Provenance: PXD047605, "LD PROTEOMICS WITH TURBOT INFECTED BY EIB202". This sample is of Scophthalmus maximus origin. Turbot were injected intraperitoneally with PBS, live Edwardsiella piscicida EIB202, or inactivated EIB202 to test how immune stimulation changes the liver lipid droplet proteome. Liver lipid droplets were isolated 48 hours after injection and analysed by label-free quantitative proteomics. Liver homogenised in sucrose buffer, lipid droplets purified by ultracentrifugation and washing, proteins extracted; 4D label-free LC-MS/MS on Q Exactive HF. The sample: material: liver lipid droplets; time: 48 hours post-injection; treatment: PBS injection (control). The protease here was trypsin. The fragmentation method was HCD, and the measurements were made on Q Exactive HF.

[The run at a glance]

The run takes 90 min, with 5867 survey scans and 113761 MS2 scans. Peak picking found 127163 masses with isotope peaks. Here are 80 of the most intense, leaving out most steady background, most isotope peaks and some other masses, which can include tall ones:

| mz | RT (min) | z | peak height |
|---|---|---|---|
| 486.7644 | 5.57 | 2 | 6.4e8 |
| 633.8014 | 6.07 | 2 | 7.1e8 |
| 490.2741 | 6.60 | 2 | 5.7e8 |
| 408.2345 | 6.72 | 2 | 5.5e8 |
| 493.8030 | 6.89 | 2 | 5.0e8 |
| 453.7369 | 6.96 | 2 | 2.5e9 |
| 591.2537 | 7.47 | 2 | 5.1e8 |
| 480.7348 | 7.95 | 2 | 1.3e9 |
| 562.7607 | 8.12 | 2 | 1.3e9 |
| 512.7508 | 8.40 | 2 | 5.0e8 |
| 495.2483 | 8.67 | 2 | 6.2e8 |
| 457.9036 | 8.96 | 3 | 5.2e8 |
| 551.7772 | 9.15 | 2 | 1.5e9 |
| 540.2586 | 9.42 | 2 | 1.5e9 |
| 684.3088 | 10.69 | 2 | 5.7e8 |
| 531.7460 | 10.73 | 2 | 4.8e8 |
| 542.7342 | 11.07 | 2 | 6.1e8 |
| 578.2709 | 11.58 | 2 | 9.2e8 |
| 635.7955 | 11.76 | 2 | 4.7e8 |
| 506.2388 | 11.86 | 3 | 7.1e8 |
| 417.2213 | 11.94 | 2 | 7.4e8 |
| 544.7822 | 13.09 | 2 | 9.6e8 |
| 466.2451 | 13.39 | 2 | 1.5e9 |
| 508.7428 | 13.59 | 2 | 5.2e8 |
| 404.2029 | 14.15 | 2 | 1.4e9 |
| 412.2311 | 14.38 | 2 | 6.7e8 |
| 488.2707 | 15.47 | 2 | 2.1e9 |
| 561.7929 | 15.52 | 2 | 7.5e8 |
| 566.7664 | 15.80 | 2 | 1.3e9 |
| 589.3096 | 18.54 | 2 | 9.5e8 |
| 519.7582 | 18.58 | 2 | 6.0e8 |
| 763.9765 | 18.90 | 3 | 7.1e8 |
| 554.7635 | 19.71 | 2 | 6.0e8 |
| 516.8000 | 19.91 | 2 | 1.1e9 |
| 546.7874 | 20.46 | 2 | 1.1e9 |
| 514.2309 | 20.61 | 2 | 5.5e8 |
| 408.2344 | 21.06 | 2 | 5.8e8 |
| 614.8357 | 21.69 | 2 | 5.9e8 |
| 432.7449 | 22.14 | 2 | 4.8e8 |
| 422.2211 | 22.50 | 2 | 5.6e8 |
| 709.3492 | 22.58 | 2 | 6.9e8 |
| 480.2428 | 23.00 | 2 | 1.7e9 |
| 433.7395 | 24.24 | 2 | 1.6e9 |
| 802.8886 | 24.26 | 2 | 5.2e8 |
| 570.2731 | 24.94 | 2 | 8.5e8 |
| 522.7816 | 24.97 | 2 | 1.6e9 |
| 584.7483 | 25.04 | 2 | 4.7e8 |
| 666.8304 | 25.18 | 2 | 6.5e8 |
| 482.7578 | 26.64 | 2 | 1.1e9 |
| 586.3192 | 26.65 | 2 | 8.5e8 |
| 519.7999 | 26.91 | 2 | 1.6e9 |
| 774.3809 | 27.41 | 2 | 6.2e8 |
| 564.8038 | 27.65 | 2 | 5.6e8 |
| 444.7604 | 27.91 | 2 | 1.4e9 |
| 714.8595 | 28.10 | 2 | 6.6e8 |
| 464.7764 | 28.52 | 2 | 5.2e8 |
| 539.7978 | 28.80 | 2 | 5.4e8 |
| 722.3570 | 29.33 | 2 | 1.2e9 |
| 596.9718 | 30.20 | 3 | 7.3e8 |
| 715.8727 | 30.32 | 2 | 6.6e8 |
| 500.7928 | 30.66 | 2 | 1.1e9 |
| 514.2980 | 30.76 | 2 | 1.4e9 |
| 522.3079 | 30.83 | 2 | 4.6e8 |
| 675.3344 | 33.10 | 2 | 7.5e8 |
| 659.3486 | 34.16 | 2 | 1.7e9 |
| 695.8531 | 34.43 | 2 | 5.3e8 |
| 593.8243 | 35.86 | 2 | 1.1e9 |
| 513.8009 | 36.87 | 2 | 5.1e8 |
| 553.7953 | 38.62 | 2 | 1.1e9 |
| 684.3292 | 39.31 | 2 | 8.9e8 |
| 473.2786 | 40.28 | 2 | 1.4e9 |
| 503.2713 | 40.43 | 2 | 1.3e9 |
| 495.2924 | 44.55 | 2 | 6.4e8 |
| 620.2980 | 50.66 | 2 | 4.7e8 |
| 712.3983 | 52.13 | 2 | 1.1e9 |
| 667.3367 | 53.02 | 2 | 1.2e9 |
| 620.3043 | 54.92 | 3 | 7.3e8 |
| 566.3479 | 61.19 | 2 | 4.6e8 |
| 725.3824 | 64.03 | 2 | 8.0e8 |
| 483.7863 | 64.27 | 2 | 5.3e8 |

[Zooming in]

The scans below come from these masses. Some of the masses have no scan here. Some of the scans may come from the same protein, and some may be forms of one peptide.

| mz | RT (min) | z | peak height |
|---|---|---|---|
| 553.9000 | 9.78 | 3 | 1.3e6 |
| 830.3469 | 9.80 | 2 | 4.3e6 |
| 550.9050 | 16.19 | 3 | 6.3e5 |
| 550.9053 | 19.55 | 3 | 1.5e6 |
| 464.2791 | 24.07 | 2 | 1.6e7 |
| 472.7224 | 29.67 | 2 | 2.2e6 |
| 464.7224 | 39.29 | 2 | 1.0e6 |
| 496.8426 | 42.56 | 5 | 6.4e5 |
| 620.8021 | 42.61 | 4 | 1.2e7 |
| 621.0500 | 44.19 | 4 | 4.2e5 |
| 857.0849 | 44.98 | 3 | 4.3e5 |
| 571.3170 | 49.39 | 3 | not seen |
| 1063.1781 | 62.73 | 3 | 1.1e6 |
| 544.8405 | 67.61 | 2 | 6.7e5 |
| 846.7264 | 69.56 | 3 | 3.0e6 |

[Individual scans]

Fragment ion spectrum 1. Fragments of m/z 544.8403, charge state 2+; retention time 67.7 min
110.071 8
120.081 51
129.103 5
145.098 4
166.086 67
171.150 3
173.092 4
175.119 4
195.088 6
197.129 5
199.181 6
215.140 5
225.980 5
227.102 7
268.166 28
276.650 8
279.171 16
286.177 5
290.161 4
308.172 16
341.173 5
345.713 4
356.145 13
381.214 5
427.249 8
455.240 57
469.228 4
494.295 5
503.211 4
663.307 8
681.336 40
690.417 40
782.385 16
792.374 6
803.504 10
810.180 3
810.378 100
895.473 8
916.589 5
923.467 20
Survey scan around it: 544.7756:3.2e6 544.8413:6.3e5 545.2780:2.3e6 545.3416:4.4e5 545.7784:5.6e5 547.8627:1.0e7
Identified fragments: 381.214 y3, 494.295 y4, 690.417 y6, 345.713 y6 2+, 803.504 y7, 916.589 y8, 173.092 b2, 286.177 b3, 129.103 y1-H2O, 268.166 b3-H2O, 145.098 a2, 120.081 imm F
ID: ATLIPVLSFK 0.99
Source protein: Uroporphyrinogen-III synthase (F2P81_022453, A0A6A4S2M1)

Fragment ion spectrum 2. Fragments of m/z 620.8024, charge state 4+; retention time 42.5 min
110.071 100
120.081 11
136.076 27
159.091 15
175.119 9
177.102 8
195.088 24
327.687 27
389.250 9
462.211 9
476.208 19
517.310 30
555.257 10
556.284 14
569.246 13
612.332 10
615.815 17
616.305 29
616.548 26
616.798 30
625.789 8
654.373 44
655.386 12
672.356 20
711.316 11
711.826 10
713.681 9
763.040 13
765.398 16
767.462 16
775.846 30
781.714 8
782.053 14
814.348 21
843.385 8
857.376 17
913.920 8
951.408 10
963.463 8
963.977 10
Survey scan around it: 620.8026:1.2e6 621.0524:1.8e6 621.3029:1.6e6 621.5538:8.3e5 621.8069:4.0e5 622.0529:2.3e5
Identified fragments: 175.119 y1, 389.250 y3, 517.310 y4, 654.373 y5, 327.687 y5 2+, 615.815 y10 2+, 672.356 y11 2+, 765.398 y12 2+, 556.284 y13 3+, 963.463 y16 2+, 713.681 y19 3+, 781.714 y21 3+, 195.088 b2, 814.348 b9, 951.408 b10, 476.208 b10 2+, 569.246 b11 2+, 625.789 b12 2+, 711.316 b14 2+, 775.846 b15 2+, 857.376 b16 2+, 913.920 b17 2+, 616.305 parent-H2O 4+, 616.548 parent-NH3 4+, 110.071 imm H, 120.081 imm F, 136.076 imm Y, 159.091 imm W, 616.798 parent-NH3 4+ M+1, 782.053 y21 3+ M+1
ID: HGFGGVSGDHWLGNEYLHQLTR 0.99
Source protein: Fibrinogen C-terminal domain-containing protein (F2P81_003632, A0A6A4TMM6)

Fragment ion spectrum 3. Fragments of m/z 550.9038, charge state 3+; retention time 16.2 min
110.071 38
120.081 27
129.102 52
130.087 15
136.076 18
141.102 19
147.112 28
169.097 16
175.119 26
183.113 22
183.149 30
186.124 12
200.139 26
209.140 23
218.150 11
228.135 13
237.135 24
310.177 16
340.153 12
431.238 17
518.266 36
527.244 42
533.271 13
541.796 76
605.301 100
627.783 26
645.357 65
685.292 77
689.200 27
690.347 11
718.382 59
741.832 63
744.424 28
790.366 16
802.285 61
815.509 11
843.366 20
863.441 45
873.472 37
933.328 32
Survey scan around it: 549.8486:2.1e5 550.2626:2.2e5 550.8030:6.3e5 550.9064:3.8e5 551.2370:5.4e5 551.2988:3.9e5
Identified fragments: 175.119 y1, 431.238 y4, 518.266 y5, 605.301 y6, 718.382 y7, 689.200 b5, 802.285 b6, 933.328 b7, 110.071 imm H
ID: DC(cam)HEM(ox)LMISSGQAR 0.99
Source protein: Fibrinogen C-terminal domain-containing protein (F2P81_003632, A0A6A4TMM6)

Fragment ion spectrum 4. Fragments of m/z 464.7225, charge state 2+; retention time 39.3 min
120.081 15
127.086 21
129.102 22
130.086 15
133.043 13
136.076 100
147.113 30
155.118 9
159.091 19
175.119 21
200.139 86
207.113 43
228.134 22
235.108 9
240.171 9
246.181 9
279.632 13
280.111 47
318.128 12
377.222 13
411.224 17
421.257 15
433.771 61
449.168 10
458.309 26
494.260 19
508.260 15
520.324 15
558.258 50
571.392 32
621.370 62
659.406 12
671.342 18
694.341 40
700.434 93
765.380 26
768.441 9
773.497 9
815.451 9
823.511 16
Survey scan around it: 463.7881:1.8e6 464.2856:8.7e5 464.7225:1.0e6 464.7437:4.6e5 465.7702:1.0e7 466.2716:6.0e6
Identified fragments: 147.113 y1, 246.181 y2, 377.222 y3, 508.260 y4, 694.341 y5, 765.380 y6, 235.108 b2, 129.102 y1-H2O, 130.086 y1-NH3, 207.113 a2, 449.168 internal-WMM, 136.076 imm Y, 159.091 imm W
ID: YAWMMVK 0.99
Source protein: Fibrinogen C-terminal domain-containing protein (F2P81_003632, A0A6A4TMM6)

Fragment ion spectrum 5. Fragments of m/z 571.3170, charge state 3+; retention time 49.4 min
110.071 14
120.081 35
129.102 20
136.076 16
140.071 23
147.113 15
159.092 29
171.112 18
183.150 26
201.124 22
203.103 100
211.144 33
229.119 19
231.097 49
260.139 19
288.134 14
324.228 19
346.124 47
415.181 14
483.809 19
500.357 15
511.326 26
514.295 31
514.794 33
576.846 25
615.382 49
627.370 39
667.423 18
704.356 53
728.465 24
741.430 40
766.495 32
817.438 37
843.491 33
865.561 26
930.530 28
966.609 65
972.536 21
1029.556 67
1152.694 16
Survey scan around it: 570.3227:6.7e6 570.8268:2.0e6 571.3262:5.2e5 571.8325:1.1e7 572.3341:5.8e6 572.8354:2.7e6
Identified fragments: 147.113 y1, 511.326 y5, 667.423 y6, 766.495 y7, 865.561 y8, 966.609 y9, 483.809 y9 2+, 1152.694 y10, 576.846 y10 2+, 627.370 y11 2+, 741.430 y13 2+, 231.097 b2, 346.124 b3, 129.102 y1-H2O, 203.103 a2, 201.124 internal-TV, 229.119 internal-DI, 260.139 internal-TW-CO, 288.134 internal-TW, 159.092 imm W
ID: TEDITWTVVRPPGLK 0.99
Source protein: Putative flavin reductase (NADPH)-like isoform 2 (LOC118314286, A0A2U9BTX0)
Likely interfering peptide: LGEDIDLIVR [z=2] - 171.112 b2, 415.181 b4, 500.357 y4, 615.382 y5, 728.465 y6, 843.491 y7, 972.536 y8, 1029.556 y9

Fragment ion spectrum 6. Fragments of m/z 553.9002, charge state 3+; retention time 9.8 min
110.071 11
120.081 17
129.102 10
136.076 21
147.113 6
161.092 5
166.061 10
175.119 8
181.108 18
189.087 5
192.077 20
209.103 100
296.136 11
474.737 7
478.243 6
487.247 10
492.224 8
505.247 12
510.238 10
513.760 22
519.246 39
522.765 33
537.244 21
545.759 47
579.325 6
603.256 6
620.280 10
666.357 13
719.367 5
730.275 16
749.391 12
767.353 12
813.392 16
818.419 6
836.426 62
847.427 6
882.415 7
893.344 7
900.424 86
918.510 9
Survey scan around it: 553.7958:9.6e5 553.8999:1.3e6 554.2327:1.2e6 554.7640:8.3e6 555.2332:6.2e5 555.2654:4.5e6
Identified fragments: 147.113 y1, 492.224 y4, 620.280 y5, 767.353 y6, 730.275 b6, 893.344 b7, 129.102 y1-H2O, 603.256 y5-NH3, 120.081 imm F, 136.076 imm Y
ID: DRDNDNYFQNC(cam)AK 0.90
Source protein: Fibrinogen C-terminal domain-containing protein (F2P81_003632, A0A6A4TMM6)
Likely interfering peptide: AHSM(ox)SGFSLR [z=2] - 175.119 y1, 209.103 b2, 296.136 b3, 579.325 y5, 666.357 y6, 813.392 y7, 900.424 y8

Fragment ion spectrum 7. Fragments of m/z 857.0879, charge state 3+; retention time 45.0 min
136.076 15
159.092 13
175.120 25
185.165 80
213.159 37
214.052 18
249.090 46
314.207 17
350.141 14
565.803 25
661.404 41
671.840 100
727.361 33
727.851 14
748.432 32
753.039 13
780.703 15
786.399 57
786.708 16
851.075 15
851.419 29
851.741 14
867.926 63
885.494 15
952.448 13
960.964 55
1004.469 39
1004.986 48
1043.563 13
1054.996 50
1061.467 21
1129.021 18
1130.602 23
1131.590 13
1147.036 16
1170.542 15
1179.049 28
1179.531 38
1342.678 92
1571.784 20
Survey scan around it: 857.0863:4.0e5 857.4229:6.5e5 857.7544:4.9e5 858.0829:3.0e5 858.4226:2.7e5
Identified fragments: 175.120 y1, 661.404 y5, 748.432 y6, 885.494 y7, 1043.563 y9, 1130.602 y10, 565.803 y10 2+, 1342.678 y12, 671.840 y12 2+, 1571.784 y14, 786.399 y14 2+, 867.926 y15 2+, 960.964 y16 2+, 1004.469 y17 2+, 1054.996 y18 2+, 1179.049 y20 2+, 213.159 b2, 314.207 b3, 727.361 y13-NH3 2+, 952.448 y16-NH3 2+, 1170.542 y20-NH3 2+, 185.165 a2, 851.075 parent-H2O 3+, 851.419 parent-NH3 3+, 249.090 internal-TM(ox), 350.141 internal-TM(ox)T, 136.076 imm Y, 159.092 imm W
ID: VITM(ox)TSWYTQPDSGTHSPYLIR 0.99
Source protein: Putative flavin reductase (NADPH)-like isoform 2 (LOC118314286, A0A2U9BTX0)

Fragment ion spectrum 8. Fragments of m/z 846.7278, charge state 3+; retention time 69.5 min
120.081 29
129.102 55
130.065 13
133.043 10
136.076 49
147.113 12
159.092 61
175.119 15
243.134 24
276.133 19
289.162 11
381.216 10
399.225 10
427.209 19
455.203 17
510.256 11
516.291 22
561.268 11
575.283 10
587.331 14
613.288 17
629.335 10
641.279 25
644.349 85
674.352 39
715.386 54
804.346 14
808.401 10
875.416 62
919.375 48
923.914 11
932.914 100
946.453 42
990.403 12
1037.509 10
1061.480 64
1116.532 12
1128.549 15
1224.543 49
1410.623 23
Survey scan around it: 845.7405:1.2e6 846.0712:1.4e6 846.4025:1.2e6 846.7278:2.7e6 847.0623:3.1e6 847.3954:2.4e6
Identified fragments: 175.119 y1, 289.162 y2, 516.291 y4, 587.331 y5, 644.349 y6, 715.386 y7, 875.416 y8, 946.453 y9, 1061.480 y10, 1224.543 y11, 1410.623 y12, 932.914 y17 2+, 243.134 b2, 575.283 b5, 674.352 b6, 1128.549 b11, 923.914 y17-H2O 2+, 276.133 internal-FQ, 455.203 internal-PGGGW, 641.279 internal-PGGGWW, 120.081 imm F, 133.043 imm C(cam), 136.076 imm Y, 159.092 imm W
ID: LEFQGVPGGGWWYDAC(cam)AGANLNR 0.99
Source protein: Fibrinogen C-terminal domain-containing protein (F2P81_003632, A0A6A4TMM6)

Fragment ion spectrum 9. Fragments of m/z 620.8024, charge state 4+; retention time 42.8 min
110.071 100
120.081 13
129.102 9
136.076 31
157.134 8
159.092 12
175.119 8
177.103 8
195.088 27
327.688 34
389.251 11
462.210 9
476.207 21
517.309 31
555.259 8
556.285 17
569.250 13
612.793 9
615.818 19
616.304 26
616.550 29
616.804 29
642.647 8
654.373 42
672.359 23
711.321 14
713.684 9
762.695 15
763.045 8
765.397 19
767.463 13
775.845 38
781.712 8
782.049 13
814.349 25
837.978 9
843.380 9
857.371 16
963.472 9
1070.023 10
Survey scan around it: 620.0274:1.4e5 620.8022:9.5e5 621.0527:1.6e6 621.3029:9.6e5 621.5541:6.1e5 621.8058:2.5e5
The same precursor as scan 2 and at about the same time. The peaks in common include scan 2's y5 2+, y10 2+, y11 2+, y12 2+, y13 3+, y16 2+, y19 3+ and y21 3+.
Identified fragments: 175.119 y1, 389.251 y3, 517.309 y4, 654.373 y5, 327.688 y5 2+, 767.463 y6, 615.818 y10 2+, 672.359 y11 2+, 765.397 y12 2+, 556.285 y13 3+, 963.472 y16 2+, 642.647 y16 3+, 1070.023 y19 2+, 713.684 y19 3+, 781.712 y21 3+, 195.088 b2, 814.349 b9, 476.207 b10 2+, 569.250 b11 2+, 711.321 b14 2+, 775.845 b15 2+, 857.371 b16 2+, 616.304 parent-H2O 4+, 616.550 parent-NH3 4+, 110.071 imm H, 120.081 imm F, 136.076 imm Y, 159.092 imm W, 616.804 parent-NH3 4+ M+1, 782.049 y21 3+ M+1
ID: HGFGGVSGDHWLGNEYLHQLTR 0.99
Source protein: Fibrinogen C-terminal domain-containing protein (F2P81_003632, A0A6A4TMM6)

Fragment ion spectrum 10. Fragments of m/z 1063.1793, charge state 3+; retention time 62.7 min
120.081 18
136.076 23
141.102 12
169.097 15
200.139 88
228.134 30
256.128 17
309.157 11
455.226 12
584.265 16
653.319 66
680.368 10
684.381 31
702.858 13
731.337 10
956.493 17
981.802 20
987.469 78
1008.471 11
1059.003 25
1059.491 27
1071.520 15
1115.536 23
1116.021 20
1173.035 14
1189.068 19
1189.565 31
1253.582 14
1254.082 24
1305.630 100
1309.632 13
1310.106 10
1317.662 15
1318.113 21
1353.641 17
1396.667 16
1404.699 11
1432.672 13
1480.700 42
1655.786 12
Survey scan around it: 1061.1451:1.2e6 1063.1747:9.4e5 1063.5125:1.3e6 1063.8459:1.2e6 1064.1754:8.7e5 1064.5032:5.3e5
Identified fragments: 684.381 y8, 956.493 y11, 1071.520 y12, 1305.630 y14, 653.319 y14 2+, 1404.699 y15, 702.858 y15 2+, 1008.471 y20 2+, 1115.536 y22 2+, 1189.068 y23 2+, 1253.582 y24 2+, 1396.667 y27 2+, 1480.700 y29 2+, 987.469 y29 3+, 228.134 b2, 1059.003 b19 2+, 200.139 a2, 141.102 internal-PA-CO, 169.097 internal-PA, 256.128 internal-PAS, 455.226 internal-PASAQ, 584.265 internal-PASAQE, 120.081 imm F, 136.076 imm Y, 1189.565 y23 2+ M+1, 1254.082 y24 2+ M+1
ID: NLPASAQEFLTDEGYFVPHDSGQPAGGAVGR 0.90
Source protein: Putative flavin reductase (NADPH)-like isoform 2 (LOC118314286, A0A2U9BTX0)

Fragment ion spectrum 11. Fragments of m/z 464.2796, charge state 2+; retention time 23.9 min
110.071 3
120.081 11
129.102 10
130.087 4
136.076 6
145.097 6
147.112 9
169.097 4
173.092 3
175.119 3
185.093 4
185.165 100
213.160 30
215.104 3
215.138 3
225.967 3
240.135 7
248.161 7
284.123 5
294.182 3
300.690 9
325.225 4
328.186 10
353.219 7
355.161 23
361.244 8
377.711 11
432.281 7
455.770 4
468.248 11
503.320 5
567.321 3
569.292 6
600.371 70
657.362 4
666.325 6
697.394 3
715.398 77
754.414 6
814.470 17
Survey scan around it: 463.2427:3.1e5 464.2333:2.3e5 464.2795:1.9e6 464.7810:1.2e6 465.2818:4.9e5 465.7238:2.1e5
Identified fragments: 147.112 y1, 248.161 y2, 361.244 y3, 432.281 y4, 503.320 y5, 600.371 y6, 300.690 y6 2+, 715.398 y7, 814.470 y8, 213.160 b2, 328.186 b3, 567.321 b6, 129.102 y1-H2O, 130.087 y1-NH3, 697.394 y7-H2O, 185.165 a2, 455.770 parent-NH3 2+, 169.097 internal-PA, 215.104 internal-VD, 215.138 internal-IT, 240.135 internal-PAA, 284.123 internal-DPA, 353.219 internal-PAAI, 355.161 internal-DPAA
ID: LVDPAAITK 0.99
Source protein: Fibrinogen C-terminal domain-containing protein (F2P81_003632, A0A6A4TMM6)

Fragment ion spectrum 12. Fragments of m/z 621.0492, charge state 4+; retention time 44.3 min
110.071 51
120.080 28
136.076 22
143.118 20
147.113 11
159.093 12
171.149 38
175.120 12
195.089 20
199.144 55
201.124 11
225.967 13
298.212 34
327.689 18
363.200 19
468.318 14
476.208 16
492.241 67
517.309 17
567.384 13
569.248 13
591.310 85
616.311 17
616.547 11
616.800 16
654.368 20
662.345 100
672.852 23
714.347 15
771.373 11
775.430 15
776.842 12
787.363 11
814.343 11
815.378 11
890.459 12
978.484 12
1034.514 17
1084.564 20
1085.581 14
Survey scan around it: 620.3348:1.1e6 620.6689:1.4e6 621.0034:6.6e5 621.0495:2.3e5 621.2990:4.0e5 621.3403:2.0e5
Against scan 2, this peptide measures about 0.99 Da heavier. Shared peaks include scan 2's b2, b9, b10 2+, b11 2+, y1, y4, y5 and y5 2+. Shifted by that mass, divided by the ion's charge: scan 2's y10 2+ to 616.311, y11 2+ to 672.852.
Identified fragments: 175.120 y1, 517.309 y4, 654.368 y5, 327.689 y5 2+, 616.311 y10 2+, 672.852 y11 2+, 195.089 b2, 814.343 b9, 476.208 b10 2+, 569.248 b11 2+, 616.547 parent-H2O 4+, 616.800 parent-NH3 4+, 110.071 imm H, 120.080 imm F, 136.076 imm Y, 159.093 imm W
ID: HGFGGVSGDHWLGN(deam)EYLHQLTR 0.80
Source protein: Fibrinogen C-terminal domain-containing protein (F2P81_003632, A0A6A4TMM6), if the peptide is right

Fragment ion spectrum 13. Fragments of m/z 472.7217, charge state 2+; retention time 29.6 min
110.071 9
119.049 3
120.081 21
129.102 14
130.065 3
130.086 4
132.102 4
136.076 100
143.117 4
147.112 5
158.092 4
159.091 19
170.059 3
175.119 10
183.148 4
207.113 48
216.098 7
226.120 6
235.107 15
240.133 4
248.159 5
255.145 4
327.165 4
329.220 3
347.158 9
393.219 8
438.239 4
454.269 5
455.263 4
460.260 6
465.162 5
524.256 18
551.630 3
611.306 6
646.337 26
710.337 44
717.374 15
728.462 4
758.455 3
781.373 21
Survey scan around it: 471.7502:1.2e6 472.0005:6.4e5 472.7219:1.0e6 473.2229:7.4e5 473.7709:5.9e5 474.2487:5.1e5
Against scan 4, this peptide measures about 16.00 Da heavier. Shared peaks include scan 4's b2 and y1. Moved by the same mass: scan 4's y3 to 393.219, y4 to 524.256, y5 to 710.337, y6 to 781.373.
Identified fragments: 147.112 y1, 393.219 y3, 524.256 y4, 710.337 y5, 781.373 y6, 235.107 b2, 129.102 y1-H2O, 130.086 y1-NH3, 329.220 y3-CH4SO, 460.260 y4-CH4SO, 646.337 y5-CH4SO, 347.158 y5-NH3 2+, 717.374 y6-CH4SO, 207.113 a2, 465.162 internal-WMM(ox), 136.076 imm Y, 159.091 imm W
ID: YAWMM(ox)VK 0.95
Source protein: Fibrinogen C-terminal domain-containing protein (F2P81_003632, A0A6A4TMM6)

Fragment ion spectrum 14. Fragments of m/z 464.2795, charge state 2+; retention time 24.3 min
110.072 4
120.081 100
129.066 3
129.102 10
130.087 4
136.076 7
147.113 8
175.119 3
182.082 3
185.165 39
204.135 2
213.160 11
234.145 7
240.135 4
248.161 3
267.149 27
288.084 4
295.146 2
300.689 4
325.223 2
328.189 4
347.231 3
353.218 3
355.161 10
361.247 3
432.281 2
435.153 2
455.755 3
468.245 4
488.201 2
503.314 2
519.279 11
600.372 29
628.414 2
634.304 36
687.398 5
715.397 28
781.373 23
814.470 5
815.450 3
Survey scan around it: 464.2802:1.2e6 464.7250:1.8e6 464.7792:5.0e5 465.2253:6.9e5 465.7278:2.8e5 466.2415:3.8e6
Same precursor as scan 11 and at about the same time. Shared peaks include scan 11's y2, y3, y4, y5, y6, y6 2+, y7 and y8.
Identified fragments: 147.113 y1, 248.161 y2, 361.247 y3, 432.281 y4, 503.314 y5, 600.372 y6, 300.689 y6 2+, 715.397 y7, 814.470 y8, 213.160 b2, 328.189 b3, 129.102 y1-H2O, 130.087 y1-NH3, 185.165 a2, 240.135 internal-PAA, 353.218 internal-PAAI, 355.161 internal-DPAA
ID: LVDPAAITK 0.99
Source protein: Fibrinogen C-terminal domain-containing protein (F2P81_003632, A0A6A4TMM6)
Likely interfering peptide: FFDGDLSK [z=2] - 234.145 y2, 295.146 b2, 347.231 y3, 519.279 y5, 634.304 y6, 781.373 y7

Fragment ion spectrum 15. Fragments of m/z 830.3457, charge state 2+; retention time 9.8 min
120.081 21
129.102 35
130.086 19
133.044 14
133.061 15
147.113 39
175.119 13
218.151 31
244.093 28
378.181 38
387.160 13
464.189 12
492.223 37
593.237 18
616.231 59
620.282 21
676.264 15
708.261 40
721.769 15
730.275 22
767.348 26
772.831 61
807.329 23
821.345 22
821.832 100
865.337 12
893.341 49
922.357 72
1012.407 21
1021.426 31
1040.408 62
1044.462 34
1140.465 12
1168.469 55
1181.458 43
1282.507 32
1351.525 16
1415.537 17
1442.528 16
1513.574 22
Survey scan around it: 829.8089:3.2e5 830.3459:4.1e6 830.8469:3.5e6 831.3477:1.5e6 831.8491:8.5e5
Same neutral mass as scan 6, at another charge and at about the same time. Shared peaks include scan 6's b6, b7, y1, y4, y5 and y6.
Identified fragments: 147.113 y1, 218.151 y2, 378.181 y3, 492.223 y4, 620.282 y5, 767.348 y6, 1044.462 y8, 772.831 y12 2+, 387.160 b3, 616.231 b5, 730.275 b6, 893.341 b7, 1040.408 b8, 1168.469 b9, 1282.507 b10, 1442.528 b11, 721.769 b11 2+, 1513.574 b12, 129.102 y1-H2O, 130.086 y1-NH3, 1012.407 a8, 1140.465 a9, 821.345 parent-H2O 2+, 821.832 parent-NH3 2+, 120.081 imm F, 133.044 imm C(cam)
ID: DRDNDNYFQNC(cam)AK 0.99
Source protein: Fibrinogen C-terminal domain-containing protein (F2P81_003632, A0A6A4TMM6)

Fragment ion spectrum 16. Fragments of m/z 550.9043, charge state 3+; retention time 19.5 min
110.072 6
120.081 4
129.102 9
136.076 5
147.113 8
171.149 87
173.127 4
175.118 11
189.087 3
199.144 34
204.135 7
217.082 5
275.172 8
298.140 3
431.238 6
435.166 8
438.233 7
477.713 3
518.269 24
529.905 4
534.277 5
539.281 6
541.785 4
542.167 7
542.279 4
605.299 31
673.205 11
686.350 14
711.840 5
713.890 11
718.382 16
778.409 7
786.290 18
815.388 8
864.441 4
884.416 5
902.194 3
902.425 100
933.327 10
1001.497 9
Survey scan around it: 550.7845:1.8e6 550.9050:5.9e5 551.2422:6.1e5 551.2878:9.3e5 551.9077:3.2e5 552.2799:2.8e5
The same precursor as scan 3, but 3 min later. A modification may sit on another residue here, which would move the fragments between the two sites. The peaks in common include scan 3's b7, y1, y4, y5, y6 and y7.
Identified fragments: 175.118 y1, 431.238 y4, 518.269 y5, 605.299 y6, 718.382 y7, 542.167 b4, 673.205 b5, 786.290 b6, 933.327 b7, 110.072 imm H
ID: DC(cam)HEMLM(ox)ISSGQAR 0.99
Source protein: Fibrinogen C-terminal domain-containing protein (F2P81_003632, A0A6A4TMM6)

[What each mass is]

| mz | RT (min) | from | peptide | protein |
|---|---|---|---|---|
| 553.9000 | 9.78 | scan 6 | DRDNDNYFQNC(cam)AK | Fibrinogen C-terminal domain-containing protein (A0A6A4TMM6) |
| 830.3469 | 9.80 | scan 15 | DRDNDNYFQNC(cam)AK | Fibrinogen C-terminal domain-containing protein (A0A6A4TMM6) |
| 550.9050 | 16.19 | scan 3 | DC(cam)HEM(ox)LMISSGQAR | Fibrinogen C-terminal domain-containing protein (A0A6A4TMM6) |
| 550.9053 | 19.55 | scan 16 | DC(cam)HEMLM(ox)ISSGQAR | Fibrinogen C-terminal domain-containing protein (A0A6A4TMM6) |
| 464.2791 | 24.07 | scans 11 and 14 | LVDPAAITK | Fibrinogen C-terminal domain-containing protein (A0A6A4TMM6) |
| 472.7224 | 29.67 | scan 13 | YAWMM(ox)VK | Fibrinogen C-terminal domain-containing protein (A0A6A4TMM6) |
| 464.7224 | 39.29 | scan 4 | YAWMMVK | Fibrinogen C-terminal domain-containing protein (A0A6A4TMM6) |
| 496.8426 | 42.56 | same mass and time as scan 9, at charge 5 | HGFGGVSGDHWLGNEYLHQLTR | Fibrinogen C-terminal domain-containing protein (A0A6A4TMM6) |
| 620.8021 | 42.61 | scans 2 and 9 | HGFGGVSGDHWLGNEYLHQLTR | Fibrinogen C-terminal domain-containing protein (A0A6A4TMM6) |
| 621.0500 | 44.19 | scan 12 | HGFGGVSGDHWLGN(deam)EYLHQLTR (uncertain) | Fibrinogen C-terminal domain-containing protein (A0A6A4TMM6), if the peptide is right |
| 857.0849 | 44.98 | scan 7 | VITM(ox)TSWYTQPDSGTHSPYLIR | Putative flavin reductase (NADPH)-like isoform 2 (A0A2U9BTX0) |
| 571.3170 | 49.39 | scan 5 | TEDITWTVVRPPGLK | Putative flavin reductase (NADPH)-like isoform 2 (A0A2U9BTX0) |
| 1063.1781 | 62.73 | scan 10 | NLPASAQEFLTDEGYFVPHDSGQPAGGAVGR | Putative flavin reductase (NADPH)-like isoform 2 (A0A2U9BTX0) |
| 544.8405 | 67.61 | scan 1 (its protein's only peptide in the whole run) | ATLIPVLSFK | Uroporphyrinogen-III synthase (A0A6A4S2M1) (rests on one peptide) |
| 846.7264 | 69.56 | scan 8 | LEFQGVPGGGWWYDAC(cam)AGANLNR | Fibrinogen C-terminal domain-containing protein (A0A6A4TMM6) |

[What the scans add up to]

- Scans 2, 3, 4, 6, 8, 9, 11, 13, 14, 15 and 16: 6 peptides of Fibrinogen C-terminal domain-containing protein (F2P81_003632, A0A6A4TMM6). These scans cover residues 302-315, 362-383, 394-402, 451-486 and 504-510 of its 528 residues. Scan 12 may belong here too.
- Scans 5, 7 and 10: 3 peptides of Putative flavin reductase (NADPH)-like isoform 2 (LOC118314286, A0A2U9BTX0). These scans cover residues 109-130 and 154-199 of its 225 residues.